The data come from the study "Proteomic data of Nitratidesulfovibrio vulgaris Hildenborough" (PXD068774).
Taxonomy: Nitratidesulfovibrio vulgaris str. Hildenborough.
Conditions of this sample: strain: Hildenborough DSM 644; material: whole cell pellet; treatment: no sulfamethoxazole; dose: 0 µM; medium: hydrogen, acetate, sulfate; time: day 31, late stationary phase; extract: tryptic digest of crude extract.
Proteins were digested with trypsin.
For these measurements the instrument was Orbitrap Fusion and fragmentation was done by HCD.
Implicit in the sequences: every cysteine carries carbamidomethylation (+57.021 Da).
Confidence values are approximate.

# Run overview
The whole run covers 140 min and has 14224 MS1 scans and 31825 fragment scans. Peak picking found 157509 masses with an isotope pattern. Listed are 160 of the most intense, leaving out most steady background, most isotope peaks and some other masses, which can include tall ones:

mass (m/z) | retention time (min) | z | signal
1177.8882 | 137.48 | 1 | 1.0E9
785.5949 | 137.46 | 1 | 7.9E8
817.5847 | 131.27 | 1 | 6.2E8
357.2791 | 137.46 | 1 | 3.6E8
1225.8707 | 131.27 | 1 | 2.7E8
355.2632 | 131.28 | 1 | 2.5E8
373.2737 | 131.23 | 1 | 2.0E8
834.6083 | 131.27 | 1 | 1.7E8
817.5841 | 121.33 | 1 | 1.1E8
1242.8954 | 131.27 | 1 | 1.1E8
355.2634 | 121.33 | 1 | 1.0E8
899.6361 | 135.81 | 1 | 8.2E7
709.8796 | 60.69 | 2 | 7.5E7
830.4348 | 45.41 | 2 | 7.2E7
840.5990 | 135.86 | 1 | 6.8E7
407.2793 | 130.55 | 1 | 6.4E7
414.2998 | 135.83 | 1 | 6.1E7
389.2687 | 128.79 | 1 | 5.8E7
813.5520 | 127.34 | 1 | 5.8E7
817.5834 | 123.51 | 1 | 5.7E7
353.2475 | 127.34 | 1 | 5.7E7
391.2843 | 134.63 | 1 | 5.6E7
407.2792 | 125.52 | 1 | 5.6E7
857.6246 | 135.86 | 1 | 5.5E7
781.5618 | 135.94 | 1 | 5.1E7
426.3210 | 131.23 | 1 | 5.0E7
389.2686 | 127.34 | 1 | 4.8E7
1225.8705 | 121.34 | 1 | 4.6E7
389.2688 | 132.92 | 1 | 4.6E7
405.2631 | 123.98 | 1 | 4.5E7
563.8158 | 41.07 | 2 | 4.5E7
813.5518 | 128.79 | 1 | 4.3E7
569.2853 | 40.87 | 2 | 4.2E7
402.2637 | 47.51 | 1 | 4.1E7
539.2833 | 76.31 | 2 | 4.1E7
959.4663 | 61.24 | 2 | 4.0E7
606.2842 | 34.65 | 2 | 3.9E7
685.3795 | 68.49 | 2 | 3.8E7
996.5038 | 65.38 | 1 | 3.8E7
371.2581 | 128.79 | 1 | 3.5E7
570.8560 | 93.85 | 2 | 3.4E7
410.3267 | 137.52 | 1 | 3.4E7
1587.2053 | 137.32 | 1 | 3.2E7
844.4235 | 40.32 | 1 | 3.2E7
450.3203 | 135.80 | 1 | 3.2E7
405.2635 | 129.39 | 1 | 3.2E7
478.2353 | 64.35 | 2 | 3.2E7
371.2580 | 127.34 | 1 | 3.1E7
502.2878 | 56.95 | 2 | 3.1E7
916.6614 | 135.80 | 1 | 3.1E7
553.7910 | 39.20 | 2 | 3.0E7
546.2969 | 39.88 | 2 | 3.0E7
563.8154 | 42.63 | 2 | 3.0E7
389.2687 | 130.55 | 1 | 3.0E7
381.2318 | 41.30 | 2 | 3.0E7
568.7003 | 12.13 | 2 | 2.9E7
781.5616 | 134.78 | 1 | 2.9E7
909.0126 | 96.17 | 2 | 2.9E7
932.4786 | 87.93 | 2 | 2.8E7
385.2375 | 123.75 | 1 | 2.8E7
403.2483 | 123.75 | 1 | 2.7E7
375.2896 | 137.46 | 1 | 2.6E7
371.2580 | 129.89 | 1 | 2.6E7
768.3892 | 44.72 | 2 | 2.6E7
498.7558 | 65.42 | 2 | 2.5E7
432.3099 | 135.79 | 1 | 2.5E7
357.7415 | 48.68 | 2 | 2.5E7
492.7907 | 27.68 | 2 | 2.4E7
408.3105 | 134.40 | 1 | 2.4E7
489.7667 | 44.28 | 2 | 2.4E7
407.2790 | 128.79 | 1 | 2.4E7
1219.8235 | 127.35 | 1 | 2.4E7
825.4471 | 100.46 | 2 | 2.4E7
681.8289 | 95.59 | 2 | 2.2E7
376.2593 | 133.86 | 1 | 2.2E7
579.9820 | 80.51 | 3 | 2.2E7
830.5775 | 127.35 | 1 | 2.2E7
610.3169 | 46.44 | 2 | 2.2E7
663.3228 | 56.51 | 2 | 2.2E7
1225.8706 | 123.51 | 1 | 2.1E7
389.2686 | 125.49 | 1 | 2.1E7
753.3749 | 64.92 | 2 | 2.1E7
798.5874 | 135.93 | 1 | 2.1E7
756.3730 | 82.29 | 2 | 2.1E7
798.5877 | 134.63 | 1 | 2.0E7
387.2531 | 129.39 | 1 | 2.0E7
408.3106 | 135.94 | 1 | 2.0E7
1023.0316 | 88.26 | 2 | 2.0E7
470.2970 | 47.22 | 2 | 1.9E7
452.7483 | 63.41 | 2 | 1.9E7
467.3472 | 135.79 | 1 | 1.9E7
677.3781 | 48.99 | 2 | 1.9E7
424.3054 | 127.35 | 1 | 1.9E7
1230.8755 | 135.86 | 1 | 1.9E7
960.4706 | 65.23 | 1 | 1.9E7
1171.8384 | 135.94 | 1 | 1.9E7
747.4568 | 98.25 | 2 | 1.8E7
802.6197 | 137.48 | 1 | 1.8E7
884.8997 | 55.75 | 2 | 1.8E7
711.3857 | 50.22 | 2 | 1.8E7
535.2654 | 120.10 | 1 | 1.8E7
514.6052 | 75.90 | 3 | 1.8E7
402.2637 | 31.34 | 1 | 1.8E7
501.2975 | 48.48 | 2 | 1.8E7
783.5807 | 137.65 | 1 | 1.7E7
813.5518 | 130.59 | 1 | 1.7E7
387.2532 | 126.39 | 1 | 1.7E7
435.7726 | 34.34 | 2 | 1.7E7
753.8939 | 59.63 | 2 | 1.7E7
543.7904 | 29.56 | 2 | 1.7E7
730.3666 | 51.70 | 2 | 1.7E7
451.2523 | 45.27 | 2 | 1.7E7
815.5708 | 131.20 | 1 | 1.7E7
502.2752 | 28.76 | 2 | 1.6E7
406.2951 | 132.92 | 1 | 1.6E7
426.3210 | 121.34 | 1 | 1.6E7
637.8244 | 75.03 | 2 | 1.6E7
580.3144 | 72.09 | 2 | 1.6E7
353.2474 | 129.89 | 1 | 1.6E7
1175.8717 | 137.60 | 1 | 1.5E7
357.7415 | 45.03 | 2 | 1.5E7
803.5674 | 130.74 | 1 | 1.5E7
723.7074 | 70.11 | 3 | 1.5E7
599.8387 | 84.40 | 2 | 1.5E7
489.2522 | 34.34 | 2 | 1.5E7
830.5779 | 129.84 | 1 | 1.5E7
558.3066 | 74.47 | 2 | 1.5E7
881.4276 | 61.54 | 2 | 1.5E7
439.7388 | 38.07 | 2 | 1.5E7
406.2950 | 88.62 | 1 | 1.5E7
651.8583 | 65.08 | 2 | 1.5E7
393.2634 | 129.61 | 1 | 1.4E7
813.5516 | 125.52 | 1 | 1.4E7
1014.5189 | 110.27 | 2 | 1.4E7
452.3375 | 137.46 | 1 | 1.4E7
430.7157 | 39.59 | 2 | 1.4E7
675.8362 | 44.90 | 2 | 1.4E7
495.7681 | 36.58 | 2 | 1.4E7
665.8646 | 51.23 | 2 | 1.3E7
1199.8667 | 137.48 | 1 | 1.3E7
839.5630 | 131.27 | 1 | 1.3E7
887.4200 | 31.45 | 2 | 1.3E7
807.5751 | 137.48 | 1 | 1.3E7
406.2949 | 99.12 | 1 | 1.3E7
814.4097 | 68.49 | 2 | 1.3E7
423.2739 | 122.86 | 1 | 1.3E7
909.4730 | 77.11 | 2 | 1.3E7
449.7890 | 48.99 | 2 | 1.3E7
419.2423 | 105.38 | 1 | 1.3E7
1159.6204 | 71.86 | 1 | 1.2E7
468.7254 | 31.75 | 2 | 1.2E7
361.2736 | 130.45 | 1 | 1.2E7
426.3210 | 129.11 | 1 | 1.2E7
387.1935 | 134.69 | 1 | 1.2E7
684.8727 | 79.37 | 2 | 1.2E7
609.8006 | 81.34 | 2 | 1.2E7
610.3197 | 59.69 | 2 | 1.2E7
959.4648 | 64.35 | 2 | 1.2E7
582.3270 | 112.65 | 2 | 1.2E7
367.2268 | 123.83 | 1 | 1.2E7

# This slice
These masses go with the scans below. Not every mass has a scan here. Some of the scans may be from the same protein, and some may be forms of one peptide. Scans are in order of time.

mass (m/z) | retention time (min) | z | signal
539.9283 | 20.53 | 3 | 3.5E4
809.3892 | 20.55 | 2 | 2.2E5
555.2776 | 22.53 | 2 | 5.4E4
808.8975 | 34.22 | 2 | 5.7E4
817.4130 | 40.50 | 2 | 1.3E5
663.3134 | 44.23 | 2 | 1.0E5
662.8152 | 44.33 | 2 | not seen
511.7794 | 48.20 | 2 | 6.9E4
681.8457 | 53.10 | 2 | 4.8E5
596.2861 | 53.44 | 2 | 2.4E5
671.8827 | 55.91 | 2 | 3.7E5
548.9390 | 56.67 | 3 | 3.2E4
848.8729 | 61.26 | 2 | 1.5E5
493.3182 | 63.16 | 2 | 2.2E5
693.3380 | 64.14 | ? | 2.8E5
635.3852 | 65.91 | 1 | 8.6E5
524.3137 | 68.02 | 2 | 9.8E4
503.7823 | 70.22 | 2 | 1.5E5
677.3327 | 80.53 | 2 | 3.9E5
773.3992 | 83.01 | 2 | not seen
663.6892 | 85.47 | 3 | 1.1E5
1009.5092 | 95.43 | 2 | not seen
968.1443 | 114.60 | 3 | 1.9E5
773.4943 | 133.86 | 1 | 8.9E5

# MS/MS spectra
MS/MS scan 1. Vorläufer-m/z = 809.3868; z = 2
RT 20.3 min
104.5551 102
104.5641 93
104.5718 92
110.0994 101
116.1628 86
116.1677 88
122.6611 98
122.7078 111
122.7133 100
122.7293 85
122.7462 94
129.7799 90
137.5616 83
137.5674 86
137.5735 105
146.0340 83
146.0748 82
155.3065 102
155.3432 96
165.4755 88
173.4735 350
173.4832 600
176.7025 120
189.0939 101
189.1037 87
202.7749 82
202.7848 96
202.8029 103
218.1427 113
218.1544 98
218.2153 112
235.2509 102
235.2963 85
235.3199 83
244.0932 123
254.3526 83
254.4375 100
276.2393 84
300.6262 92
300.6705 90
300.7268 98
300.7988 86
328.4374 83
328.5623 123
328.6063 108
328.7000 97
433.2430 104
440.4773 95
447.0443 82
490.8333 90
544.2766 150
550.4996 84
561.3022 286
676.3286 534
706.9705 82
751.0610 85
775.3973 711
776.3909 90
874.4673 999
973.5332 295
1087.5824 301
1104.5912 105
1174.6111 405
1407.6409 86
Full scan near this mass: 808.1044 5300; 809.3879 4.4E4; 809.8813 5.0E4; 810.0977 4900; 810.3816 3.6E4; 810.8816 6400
Leading candidate: AENESNVVVDQGQTK (confident)
Assigned peaks:
* 433.2430 = y4
* 544.2766 = y5-NH3
* 561.3022 = y5
* 676.3286 = y6
* 775.3973 = y7
* 874.4673 = y8
* 973.5332 = y9
* 1087.5824 = y10
* 1174.6111 = y11

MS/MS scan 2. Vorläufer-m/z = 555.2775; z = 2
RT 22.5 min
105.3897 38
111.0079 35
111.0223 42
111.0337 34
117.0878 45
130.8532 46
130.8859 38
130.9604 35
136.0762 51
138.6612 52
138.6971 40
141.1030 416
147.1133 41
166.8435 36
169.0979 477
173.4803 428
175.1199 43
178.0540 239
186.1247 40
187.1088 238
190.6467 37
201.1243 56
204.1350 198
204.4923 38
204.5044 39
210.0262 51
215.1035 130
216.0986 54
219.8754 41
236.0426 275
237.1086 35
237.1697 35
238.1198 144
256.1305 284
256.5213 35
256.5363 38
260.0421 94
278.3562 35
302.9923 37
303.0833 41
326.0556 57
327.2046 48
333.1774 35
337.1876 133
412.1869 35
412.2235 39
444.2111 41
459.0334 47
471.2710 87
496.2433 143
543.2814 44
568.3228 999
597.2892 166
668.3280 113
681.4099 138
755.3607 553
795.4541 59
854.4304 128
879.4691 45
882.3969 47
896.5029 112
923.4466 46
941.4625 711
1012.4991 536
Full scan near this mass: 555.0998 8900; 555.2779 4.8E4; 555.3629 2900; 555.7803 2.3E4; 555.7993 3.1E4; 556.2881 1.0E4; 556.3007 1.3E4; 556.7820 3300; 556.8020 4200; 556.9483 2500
Leading candidate: ASLGDVEQYK (fairly confident)
Assigned peaks:
* 136.0762 = immonium Y
* 147.1133 = y1
* 444.2111 = b5
* 543.2814 = b6

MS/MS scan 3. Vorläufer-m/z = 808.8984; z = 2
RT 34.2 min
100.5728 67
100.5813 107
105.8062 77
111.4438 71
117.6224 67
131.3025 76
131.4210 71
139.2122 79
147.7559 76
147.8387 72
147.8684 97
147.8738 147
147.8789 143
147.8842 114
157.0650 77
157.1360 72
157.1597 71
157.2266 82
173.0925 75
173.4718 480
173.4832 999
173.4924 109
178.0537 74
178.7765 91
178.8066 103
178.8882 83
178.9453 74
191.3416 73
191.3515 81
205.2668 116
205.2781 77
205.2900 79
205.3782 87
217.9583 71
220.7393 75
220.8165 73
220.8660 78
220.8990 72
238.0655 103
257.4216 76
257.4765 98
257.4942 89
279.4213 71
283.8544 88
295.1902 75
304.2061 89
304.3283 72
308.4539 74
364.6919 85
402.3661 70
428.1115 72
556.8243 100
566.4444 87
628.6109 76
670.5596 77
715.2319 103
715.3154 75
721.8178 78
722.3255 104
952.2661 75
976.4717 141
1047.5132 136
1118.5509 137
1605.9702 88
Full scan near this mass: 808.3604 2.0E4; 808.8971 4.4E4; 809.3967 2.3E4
Leading candidate: GLAEQAATSSVSPENR (tentative)
Assigned peaks:
* 976.4717 = y9
* 1047.5132 = y10
* 1118.5509 = y11

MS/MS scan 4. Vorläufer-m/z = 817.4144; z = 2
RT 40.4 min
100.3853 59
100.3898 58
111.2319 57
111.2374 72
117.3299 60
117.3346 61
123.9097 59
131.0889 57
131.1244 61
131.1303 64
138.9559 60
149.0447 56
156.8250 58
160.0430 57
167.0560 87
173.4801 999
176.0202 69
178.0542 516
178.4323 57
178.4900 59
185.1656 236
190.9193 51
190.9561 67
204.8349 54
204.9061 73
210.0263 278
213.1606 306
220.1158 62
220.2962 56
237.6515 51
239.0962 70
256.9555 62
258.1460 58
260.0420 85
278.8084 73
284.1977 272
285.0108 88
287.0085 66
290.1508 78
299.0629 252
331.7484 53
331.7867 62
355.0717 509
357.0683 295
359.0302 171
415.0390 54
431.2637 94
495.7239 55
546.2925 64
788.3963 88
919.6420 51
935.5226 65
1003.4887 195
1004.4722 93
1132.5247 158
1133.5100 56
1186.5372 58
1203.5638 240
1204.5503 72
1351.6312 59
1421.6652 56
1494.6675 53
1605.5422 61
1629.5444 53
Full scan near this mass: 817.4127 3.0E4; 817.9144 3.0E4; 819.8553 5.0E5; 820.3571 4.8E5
Leading candidate: LVAFAETNNQDGVQK (confident)
Assigned peaks:
* 185.1656 = a2
* 213.1606 = b2
* 258.1460 = y2-NH3
* 284.1977 = b3
* 290.1508 = AFA internal
* 431.2637 = b4
* 546.2925 = y5
* 788.3963 = y7
* 1003.4887 = y9
* 1132.5247 = y10
* 1186.5372 = b11-NH3
* 1203.5638 = b11
* 1421.6652 = y13

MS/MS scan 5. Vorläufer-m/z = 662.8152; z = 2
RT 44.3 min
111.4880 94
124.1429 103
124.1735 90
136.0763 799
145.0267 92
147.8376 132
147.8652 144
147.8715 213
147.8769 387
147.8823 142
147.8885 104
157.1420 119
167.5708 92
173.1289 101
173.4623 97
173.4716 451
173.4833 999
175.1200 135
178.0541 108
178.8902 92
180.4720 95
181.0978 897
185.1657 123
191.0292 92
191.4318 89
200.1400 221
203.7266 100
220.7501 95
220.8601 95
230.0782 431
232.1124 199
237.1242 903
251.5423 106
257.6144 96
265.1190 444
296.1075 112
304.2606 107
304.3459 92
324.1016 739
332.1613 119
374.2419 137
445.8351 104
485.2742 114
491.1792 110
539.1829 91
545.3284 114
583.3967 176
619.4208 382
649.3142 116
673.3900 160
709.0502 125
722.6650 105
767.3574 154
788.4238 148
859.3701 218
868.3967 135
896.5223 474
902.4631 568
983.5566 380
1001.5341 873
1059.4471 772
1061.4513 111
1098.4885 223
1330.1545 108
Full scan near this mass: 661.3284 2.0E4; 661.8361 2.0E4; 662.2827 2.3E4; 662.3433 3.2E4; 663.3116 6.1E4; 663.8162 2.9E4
Leading candidate: YCVNDAVENLK (confident)
Assigned peaks:
* 136.0763 = immonium Y
* 296.1075 = a2
* 324.1016 = b2
* 374.2419 = y3
* 485.2742 = y4-H2O
* 673.3900 = y6
* 788.4238 = y7
* 902.4631 = y8
* 1001.5341 = y9

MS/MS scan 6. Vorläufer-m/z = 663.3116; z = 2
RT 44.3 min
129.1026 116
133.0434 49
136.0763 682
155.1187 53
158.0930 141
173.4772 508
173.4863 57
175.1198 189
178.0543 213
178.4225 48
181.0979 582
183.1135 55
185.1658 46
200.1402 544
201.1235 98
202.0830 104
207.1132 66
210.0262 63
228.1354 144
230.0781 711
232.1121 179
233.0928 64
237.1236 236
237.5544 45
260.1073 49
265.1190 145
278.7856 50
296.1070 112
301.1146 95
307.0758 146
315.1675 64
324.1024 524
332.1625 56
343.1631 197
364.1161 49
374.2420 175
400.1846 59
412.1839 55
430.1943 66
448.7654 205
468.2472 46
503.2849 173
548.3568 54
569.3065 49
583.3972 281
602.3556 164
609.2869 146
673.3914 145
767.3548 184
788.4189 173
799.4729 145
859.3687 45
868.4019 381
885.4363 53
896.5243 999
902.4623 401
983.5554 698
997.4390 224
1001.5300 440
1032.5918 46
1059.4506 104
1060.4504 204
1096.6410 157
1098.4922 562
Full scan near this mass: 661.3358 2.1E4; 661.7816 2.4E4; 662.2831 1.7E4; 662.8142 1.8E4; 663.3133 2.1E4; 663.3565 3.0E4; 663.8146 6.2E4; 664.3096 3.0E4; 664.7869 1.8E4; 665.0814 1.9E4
Leading candidate: YCVNDAVENLK with an M+1 precursor (fairly confident)
Assigned peaks:
* 129.1026 = y1-H2O
* 133.0434 = immonium C(cam)
* 136.0763 = immonium Y
* 296.1070 = a2
* 301.1146 = NDA internal
* 324.1024 = b2
* 343.1631 = VEN internal
* 374.2420 = y3
* 400.1846 = VNDA internal
* 503.2849 = y4
* 602.3556 = y5
* 673.3914 = y6
* 788.4189 = y7
* 885.4363 = y8-NH3
* 902.4623 = y8
* 1001.5300 = y9

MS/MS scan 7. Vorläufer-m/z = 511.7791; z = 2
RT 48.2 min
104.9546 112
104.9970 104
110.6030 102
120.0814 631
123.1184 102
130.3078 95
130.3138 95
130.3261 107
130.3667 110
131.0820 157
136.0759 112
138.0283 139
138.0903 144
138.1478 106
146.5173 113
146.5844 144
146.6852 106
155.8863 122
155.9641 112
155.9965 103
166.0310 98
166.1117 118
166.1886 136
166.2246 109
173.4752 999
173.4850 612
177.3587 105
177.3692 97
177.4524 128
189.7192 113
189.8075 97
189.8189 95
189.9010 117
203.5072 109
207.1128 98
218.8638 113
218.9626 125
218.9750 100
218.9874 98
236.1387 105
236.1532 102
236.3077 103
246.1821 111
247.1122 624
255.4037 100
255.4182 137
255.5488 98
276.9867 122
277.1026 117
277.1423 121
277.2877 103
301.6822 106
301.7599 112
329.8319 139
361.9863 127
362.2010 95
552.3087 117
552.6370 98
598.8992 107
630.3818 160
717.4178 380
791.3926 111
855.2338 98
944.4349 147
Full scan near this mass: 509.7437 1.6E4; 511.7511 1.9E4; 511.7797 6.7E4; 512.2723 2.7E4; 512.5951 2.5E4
Leading candidate: GTFSGDVLVK (tentative)
Assigned peaks:
* 120.0814 = immonium F
* 131.0820 = a2
* 246.1821 = y2
* 630.3818 = y6
* 717.4178 = y7

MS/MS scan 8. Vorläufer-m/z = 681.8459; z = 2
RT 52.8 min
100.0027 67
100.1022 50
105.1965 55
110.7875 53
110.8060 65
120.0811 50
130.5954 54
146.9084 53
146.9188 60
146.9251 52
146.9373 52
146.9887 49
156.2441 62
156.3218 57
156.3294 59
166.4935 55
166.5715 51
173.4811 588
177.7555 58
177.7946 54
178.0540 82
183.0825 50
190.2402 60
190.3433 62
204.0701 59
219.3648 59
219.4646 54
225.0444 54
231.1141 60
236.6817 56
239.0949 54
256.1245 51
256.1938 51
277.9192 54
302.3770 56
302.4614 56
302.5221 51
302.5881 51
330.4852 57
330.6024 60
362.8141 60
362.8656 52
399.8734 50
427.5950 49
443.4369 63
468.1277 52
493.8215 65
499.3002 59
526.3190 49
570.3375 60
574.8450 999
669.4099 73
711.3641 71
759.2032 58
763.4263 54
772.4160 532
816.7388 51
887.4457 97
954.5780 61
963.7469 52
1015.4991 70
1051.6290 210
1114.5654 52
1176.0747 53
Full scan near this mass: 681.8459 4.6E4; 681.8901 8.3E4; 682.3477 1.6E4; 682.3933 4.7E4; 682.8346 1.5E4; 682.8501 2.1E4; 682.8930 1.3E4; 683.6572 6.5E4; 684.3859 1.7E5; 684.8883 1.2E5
Leading candidate: FTVQDPCQLVR (fairly confident)
Assigned peaks:
* 120.0811 = immonium F
* 231.1141 = b2-H2O
* 772.4160 = y6
* 887.4457 = y7
* 1015.4991 = y8
* 1114.5654 = y9
Apparently also in the isolation window: DVPPATLVAGVPAR [z=2] - y5 499.3002, y6 570.3375, y10 954.5780, y11 1051.6290

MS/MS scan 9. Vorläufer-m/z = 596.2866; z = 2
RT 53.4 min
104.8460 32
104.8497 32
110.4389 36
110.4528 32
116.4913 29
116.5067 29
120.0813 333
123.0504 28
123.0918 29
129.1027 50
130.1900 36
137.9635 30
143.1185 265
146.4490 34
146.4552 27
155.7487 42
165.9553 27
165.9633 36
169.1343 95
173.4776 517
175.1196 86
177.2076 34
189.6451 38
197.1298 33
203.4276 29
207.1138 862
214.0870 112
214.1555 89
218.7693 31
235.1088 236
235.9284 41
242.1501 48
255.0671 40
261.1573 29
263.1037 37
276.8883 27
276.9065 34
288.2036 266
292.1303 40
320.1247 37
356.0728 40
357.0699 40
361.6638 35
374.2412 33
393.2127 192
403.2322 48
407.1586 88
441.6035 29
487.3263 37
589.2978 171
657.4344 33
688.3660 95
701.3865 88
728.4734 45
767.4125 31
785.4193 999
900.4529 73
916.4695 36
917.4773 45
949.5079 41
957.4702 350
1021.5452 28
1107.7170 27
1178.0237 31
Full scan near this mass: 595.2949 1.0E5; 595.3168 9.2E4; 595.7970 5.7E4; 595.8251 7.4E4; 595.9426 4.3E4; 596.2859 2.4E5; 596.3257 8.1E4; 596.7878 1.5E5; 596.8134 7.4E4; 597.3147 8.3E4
Leading candidate: SFGDPVADDLR (confident)
Assigned peaks:
* 120.0813 = immonium F
* 169.1343 = PV-CO internal
* 175.1196 = y1
* 197.1298 = PV internal
* 207.1138 = a2
* 235.1088 = b2
* 288.2036 = y2
* 292.1303 = b3
* 320.1247 = FGD internal
* 393.2127 = y7++
* 403.2322 = y3
* 407.1586 = b4
* 589.2978 = y5
* 688.3660 = y6
* 767.4125 = y7-H2O
* 785.4193 = y7
* 900.4529 = y8
* 957.4702 = y9

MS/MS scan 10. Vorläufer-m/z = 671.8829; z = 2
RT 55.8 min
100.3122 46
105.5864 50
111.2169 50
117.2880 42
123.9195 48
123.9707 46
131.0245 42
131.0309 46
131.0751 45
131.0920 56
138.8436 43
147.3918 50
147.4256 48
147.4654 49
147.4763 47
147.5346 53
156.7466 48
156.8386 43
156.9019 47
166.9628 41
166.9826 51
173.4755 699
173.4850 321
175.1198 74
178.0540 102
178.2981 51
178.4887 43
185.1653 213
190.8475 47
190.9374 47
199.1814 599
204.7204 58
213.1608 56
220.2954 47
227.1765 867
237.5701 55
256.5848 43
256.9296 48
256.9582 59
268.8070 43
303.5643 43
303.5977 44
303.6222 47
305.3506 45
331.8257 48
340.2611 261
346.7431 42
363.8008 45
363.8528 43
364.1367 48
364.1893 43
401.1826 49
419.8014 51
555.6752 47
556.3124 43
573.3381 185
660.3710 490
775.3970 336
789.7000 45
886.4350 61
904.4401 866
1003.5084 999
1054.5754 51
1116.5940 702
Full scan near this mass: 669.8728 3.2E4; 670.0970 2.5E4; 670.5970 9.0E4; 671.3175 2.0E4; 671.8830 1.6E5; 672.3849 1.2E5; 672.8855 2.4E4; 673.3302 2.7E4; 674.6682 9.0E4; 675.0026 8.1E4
Leading candidate: ILIVEDSPSTLR (confident)
Assigned peaks:
* 175.1198 = y1
* 185.1653 = IV-CO internal
* 199.1814 = a2
* 213.1608 = IV internal
* 227.1765 = b2
* 340.2611 = b3
* 556.3124 = y5-NH3
* 573.3381 = y5
* 660.3710 = y6
* 775.3970 = y7
* 886.4350 = y8-H2O
* 904.4401 = y8
* 1003.5084 = y9
* 1116.5940 = y10

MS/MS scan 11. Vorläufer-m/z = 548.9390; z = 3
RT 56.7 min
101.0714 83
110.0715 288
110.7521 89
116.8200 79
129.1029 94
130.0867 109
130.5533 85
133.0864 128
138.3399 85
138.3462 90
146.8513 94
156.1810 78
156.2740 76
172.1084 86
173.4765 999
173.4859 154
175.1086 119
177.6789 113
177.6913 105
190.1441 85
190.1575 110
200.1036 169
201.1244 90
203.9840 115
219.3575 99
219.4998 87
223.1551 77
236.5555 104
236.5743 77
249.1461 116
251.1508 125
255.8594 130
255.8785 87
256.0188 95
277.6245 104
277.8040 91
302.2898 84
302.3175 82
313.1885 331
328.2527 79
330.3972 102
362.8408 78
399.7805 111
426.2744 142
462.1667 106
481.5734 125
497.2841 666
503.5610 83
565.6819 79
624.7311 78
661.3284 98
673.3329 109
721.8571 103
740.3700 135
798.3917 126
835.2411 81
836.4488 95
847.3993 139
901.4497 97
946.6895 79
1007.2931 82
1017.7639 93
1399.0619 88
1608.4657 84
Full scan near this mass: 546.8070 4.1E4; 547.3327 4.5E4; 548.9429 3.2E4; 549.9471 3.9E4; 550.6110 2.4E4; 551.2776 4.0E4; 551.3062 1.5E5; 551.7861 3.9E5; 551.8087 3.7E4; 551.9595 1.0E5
Leading candidate: TTPGTFEIHATDGAAR (fairly confident)
Assigned peaks:
* 110.0715 = immonium H
* 175.1086 = a2
* 481.5734 = y14+++
* 661.3284 = y7
* 673.3329 = y13++
* 721.8571 = y14++
* 798.3917 = y8

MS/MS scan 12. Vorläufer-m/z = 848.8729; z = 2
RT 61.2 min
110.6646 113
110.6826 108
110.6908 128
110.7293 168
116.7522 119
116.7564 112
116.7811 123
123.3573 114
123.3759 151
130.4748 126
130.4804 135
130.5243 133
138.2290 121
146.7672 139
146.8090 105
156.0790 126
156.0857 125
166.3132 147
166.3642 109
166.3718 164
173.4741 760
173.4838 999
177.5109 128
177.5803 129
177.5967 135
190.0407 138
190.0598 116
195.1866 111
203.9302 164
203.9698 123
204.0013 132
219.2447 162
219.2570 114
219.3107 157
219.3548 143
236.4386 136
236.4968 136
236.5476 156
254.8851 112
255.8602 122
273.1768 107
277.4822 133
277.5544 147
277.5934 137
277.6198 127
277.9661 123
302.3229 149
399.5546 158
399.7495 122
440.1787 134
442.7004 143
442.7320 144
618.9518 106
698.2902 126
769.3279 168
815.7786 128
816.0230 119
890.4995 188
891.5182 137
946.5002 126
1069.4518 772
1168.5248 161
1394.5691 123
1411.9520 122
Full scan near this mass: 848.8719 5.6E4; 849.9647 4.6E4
Leading candidate: EVNDAVWNACDTFR (fairly confident)
Assigned peaks:
* 440.1787 = b4-H2O
* 698.2902 = y5
* 769.3279 = y6
* 1069.4518 = y8
* 1168.5248 = y9

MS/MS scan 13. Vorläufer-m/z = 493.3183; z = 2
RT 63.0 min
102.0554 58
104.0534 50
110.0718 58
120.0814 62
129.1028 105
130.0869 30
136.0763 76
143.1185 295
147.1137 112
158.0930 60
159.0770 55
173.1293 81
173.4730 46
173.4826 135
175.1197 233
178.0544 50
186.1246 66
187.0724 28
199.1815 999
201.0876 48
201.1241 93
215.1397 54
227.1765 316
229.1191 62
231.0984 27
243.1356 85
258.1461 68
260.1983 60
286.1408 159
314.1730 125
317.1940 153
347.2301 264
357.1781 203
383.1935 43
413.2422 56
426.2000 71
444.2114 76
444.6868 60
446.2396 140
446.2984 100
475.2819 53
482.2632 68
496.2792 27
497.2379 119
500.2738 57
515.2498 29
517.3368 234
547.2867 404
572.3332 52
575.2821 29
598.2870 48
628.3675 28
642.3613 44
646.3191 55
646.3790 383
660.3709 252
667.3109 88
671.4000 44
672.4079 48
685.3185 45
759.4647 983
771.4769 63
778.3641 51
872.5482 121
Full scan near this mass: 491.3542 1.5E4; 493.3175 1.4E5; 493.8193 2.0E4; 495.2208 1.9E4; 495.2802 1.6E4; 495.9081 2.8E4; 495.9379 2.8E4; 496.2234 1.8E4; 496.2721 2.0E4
Leading candidate: LIIEAVSLK (confident)
Assigned peaks:
* 102.0554 = immonium E
* 129.1028 = y1-H2O
* 130.0869 = y1-NH3
* 147.1137 = y1
* 173.1293 = SL-CO internal
* 199.1815 = a2
* 201.0876 = EA internal
* 201.1241 = SL internal
* 215.1397 = y4-NH3++
* 227.1765 = b2
* 243.1356 = IE internal
* 258.1461 = AVS internal
* 260.1983 = y2
* 314.1730 = IEA internal
* 347.2301 = y3
* 413.2422 = IEAV internal
* 446.2984 = y4
* 517.3368 = y5
* 628.3675 = y6-H2O
* 646.3790 = y6
* 759.4647 = y7
* 872.5482 = y8

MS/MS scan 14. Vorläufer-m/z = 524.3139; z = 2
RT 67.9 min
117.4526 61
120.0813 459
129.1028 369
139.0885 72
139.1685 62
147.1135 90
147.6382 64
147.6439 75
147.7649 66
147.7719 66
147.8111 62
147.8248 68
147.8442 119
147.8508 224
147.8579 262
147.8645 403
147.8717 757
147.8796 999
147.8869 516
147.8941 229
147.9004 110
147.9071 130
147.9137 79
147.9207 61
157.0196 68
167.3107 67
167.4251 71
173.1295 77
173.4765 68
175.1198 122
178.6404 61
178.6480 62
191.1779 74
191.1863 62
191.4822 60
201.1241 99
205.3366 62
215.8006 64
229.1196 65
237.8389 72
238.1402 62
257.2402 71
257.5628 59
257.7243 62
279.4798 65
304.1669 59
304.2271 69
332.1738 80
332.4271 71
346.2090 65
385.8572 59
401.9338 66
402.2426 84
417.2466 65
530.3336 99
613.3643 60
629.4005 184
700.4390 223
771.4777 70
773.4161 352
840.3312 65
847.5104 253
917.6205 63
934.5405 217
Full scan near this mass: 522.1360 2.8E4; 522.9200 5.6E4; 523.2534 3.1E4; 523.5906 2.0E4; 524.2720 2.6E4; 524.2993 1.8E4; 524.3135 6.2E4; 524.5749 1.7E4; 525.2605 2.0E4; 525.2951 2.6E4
Leading candidate: ISFAVLAAGAK (confident)
Assigned peaks:
* 120.0813 = immonium F
* 129.1028 = y1-H2O
* 147.1135 = y1
* 173.1295 = a2
* 201.1241 = b2
* 346.2090 = y4
* 417.2466 = y5
* 530.3336 = y6
* 629.4005 = y7
* 700.4390 = y8
* 847.5104 = y9
* 934.5405 = y10

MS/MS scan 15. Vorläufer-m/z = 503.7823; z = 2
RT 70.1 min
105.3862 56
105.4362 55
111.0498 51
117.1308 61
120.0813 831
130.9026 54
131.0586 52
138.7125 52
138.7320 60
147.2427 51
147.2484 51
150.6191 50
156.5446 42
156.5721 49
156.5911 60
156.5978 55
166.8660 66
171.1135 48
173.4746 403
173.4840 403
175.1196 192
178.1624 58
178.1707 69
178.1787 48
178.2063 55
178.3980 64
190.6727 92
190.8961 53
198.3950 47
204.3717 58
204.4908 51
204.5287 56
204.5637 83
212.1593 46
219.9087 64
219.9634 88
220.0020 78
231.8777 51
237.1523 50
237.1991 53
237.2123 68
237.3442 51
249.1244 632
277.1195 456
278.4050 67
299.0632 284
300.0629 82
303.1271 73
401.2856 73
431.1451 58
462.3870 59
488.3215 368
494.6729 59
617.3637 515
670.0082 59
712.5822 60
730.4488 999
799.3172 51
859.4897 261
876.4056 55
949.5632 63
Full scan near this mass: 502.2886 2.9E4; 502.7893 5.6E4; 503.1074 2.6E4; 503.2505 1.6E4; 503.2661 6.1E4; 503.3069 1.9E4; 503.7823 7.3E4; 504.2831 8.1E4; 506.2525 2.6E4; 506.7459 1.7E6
Leading candidate: FEIESIIR (confident)
Assigned peaks:
* 120.0813 = immonium F
* 175.1196 = y1
* 249.1244 = a2
* 277.1195 = b2
* 401.2856 = y3
* 488.3215 = y4
* 617.3637 = y5
* 730.4488 = y6
* 859.4897 = y7

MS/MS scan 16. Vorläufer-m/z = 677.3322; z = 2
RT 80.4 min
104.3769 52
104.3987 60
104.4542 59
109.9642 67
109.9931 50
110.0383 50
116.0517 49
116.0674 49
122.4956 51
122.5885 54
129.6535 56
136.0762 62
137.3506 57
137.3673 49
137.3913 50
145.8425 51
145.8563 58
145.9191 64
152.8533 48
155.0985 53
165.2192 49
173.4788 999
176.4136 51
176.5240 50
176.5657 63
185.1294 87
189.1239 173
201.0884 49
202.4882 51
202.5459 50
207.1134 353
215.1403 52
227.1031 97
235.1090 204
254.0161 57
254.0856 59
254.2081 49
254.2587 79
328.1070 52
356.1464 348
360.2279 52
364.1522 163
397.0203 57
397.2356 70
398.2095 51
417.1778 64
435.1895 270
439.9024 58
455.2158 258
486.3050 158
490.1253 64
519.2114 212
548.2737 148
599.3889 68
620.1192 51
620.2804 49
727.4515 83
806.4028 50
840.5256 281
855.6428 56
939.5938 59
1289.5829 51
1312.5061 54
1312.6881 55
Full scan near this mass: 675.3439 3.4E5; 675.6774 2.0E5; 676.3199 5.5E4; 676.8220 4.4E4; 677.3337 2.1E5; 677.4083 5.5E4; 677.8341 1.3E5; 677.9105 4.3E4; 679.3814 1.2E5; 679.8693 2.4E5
Leading candidate: SFEAIYPEEVVA (fairly confident)
Assigned peaks:
* 136.0762 = immonium Y
* 189.1239 = y2
* 207.1134 = a2
* 235.1090 = b2
* 356.1464 = PEE internal
* 364.1522 = b3
* 417.1778 = b4-H2O
* 435.1895 = b4
* 455.2158 = PEEV internal
* 519.2114 = YPEE internal
* 548.2737 = b5
* 806.4028 = y7

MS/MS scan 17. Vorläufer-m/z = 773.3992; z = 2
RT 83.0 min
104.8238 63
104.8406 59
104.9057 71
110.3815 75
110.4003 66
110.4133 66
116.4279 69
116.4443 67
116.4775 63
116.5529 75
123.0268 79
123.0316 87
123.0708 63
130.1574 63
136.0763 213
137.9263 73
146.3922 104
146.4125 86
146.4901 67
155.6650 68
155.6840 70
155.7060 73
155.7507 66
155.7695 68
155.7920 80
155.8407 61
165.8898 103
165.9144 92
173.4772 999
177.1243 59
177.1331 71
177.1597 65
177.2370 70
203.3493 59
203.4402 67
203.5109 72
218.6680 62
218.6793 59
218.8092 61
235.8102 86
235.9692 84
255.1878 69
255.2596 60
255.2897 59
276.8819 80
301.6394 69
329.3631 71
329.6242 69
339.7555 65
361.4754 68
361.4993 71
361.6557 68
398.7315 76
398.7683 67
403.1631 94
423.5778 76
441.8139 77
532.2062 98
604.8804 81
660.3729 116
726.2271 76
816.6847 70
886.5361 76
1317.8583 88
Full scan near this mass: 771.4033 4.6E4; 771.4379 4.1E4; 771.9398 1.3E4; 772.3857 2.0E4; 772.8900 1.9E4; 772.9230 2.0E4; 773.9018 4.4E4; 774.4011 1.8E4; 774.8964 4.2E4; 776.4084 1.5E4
Leading candidate: [-17.0265]-QQYEQLINLANTK (fairly confident)
Assigned peaks:
* 136.0763 = immonium Y
* 403.1631 = b3
* 532.2062 = b4
* 660.3729 = y6
* 886.5361 = y8

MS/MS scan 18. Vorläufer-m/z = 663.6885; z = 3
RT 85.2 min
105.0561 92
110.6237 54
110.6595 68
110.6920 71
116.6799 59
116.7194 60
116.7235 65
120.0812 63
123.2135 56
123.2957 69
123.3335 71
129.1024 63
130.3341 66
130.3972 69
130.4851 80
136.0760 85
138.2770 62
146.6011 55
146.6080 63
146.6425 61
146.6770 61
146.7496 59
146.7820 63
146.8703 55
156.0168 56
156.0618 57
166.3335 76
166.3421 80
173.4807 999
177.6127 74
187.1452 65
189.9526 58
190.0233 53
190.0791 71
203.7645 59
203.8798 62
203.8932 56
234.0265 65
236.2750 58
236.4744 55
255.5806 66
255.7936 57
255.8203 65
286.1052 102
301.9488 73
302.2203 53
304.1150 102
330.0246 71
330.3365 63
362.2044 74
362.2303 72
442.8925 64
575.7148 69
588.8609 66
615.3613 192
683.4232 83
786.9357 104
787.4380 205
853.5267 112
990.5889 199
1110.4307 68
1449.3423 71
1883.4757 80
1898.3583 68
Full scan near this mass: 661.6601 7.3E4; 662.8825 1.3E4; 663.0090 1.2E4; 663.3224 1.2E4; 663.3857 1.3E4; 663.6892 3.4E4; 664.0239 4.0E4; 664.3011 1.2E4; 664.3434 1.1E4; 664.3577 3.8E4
Leading candidate: SDTISAANPAAHGILGIAPGR (fairly confident)
Assigned peaks:
* 286.1052 = b3-H2O
* 304.1150 = b3
* 615.3613 = y13++
* 683.4232 = y7
* 786.9357 = y17++
* 853.5267 = y9
* 990.5889 = y10

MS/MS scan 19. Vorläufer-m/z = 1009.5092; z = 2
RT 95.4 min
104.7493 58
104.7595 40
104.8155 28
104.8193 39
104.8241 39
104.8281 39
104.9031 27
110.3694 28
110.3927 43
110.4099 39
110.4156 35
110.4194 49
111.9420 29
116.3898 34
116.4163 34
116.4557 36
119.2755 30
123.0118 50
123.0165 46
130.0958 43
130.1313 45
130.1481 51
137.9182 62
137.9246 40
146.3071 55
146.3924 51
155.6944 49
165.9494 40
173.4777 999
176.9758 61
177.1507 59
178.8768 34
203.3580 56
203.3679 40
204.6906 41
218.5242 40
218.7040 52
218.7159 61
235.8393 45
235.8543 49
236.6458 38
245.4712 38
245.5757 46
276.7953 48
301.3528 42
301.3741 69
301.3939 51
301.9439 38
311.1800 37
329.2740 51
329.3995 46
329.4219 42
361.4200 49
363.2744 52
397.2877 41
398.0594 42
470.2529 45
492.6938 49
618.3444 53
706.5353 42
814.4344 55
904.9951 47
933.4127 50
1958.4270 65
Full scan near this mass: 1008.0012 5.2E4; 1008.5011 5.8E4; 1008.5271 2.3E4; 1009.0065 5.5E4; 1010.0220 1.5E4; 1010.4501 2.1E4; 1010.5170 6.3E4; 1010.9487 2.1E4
Leading candidate: no confident match

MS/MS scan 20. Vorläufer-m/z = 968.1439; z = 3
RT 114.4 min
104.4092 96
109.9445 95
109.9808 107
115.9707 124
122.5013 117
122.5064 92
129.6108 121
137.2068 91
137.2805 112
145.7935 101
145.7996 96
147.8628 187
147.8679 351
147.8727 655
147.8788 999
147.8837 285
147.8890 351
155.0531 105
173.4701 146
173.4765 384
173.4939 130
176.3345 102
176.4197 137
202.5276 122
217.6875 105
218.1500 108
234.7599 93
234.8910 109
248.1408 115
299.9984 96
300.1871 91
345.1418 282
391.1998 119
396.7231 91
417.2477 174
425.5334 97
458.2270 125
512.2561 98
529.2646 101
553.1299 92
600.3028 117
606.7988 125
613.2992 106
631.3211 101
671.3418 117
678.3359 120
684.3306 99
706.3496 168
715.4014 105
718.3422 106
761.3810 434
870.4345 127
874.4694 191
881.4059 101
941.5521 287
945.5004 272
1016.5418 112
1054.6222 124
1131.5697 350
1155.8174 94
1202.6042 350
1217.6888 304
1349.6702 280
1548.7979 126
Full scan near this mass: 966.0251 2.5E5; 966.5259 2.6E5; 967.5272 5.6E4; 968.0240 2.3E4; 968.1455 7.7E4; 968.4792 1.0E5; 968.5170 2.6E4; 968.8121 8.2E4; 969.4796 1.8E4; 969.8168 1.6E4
Leading candidate: SDAALAAAQAAEAAAAGAAFADAALNTEAQAK (fairly confident)
Assigned peaks:
* 218.1500 = y2
* 345.1418 = b4
* 417.2477 = y4
* 458.2270 = b5
* 529.2646 = b6
* 600.3028 = b7
* 671.3418 = b8
* 761.3810 = y7
* 870.4345 = b10
* 874.4694 = y8
* 945.5004 = y9
* 1016.5418 = y10
* 1131.5697 = y11
* 1202.6042 = y12
* 1349.6702 = y13

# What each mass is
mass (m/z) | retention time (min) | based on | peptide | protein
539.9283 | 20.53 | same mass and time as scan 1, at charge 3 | AENESNVVVDQGQTK | DVU_2133
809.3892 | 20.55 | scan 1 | AENESNVVVDQGQTK | DVU_2133
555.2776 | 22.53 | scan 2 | ASLGDVEQYK | Flagellar hook-associated protein FlgL, putative (Q72EP9)
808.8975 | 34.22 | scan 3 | GLAEQAATSSVSPENR (uncertain) | Flagellar hook-associated protein FlgL, putative (Q72EP9), if the peptide is right
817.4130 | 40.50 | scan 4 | LVAFAETNNQDGVQK | Flagellar hook-associated protein FlgL, putative (Q72EP9)
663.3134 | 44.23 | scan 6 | YCVNDAVENLK with an M+1 precursor | Uncharacterized protein (Q72AE6)
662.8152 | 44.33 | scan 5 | YCVNDAVENLK | Uncharacterized protein (Q72AE6)
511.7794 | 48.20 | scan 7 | GTFSGDVLVK (only a guess) | Flagellar hook-associated protein FlgL, putative (Q72EP9), if the peptide is right
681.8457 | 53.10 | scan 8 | FTVQDPCQLVR | Oxidoreductase, selenocysteine-containing (Q728Y1)
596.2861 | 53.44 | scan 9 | SFGDPVADDLR | Oxidoreductase, selenocysteine-containing (Q728Y1)
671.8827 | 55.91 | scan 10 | ILIVEDSPSTLR | histidine kinase (Q728C6)
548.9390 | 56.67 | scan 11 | TTPGTFEIHATDGAAR | tgt
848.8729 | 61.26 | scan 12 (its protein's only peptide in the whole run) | EVNDAVWNACDTFR | hsdM (rests on one peptide)
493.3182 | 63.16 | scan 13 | LIIEAVSLK | Uncharacterized protein (Q72AE6)
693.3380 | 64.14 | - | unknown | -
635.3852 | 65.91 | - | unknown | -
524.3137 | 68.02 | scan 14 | ISFAVLAAGAK | histidine kinase (Q728C6)
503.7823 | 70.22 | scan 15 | FEIESIIR | Oxidoreductase, selenocysteine-containing (Q728Y1)
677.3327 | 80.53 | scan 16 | SFEAIYPEEVVA | tgt
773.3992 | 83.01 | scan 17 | [-17.0265]-QQYEQLINLANTK | Flagellar hook-associated protein FlgL, putative (Q72EP9)
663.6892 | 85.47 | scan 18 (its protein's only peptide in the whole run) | SDTISAANPAAHGILGIAPGR | histidine kinase (Q72C66) (rests on one peptide)
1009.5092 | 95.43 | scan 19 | unknown | -
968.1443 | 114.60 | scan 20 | SDAALAAAQAAEAAAAGAAFADAALNTEAQAK | DVU_2133
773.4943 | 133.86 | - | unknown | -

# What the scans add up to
- Scans 1 and 20: 2 peptides of UPF0324 membrane protein DVU_2133 (DVU_2133, Q72A64). These scans cover residues 2-16 and 140-171 of its 579 residues.
- Scans 2, 4 and 17: 3 peptides of Flagellar hook-associated protein FlgL, putative (DVU_0520, Q72EP9). These scans cover residues 54-63, 116-128 and 424-438 of its 523 residues. Scans 3 and 7 may belong here too.
- Scans 5, 6 and 13: 2 peptides of Uncharacterized protein (DVU_2051, Q72AE6). These scans cover residues 276-286 and 349-357 of its 432 residues.
- Scans 8, 9 and 15: 3 peptides of Oxidoreductase, selenocysteine-containing (DVU_2471, Q728Y1). These scans cover residues 264-271, 296-306 and 308-318 of its 432 residues.
- Scans 10 and 14: 2 peptides of histidine kinase (DVU_2677, Q728C6). These scans cover residues 6-17 and 346-356 of its 487 residues.
- Scans 11 and 16: 2 peptides of Queuine tRNA-ribosyltransferase (tgt, Q72E53). These scans cover residues 2-17 and 364-375 of its 375 residues.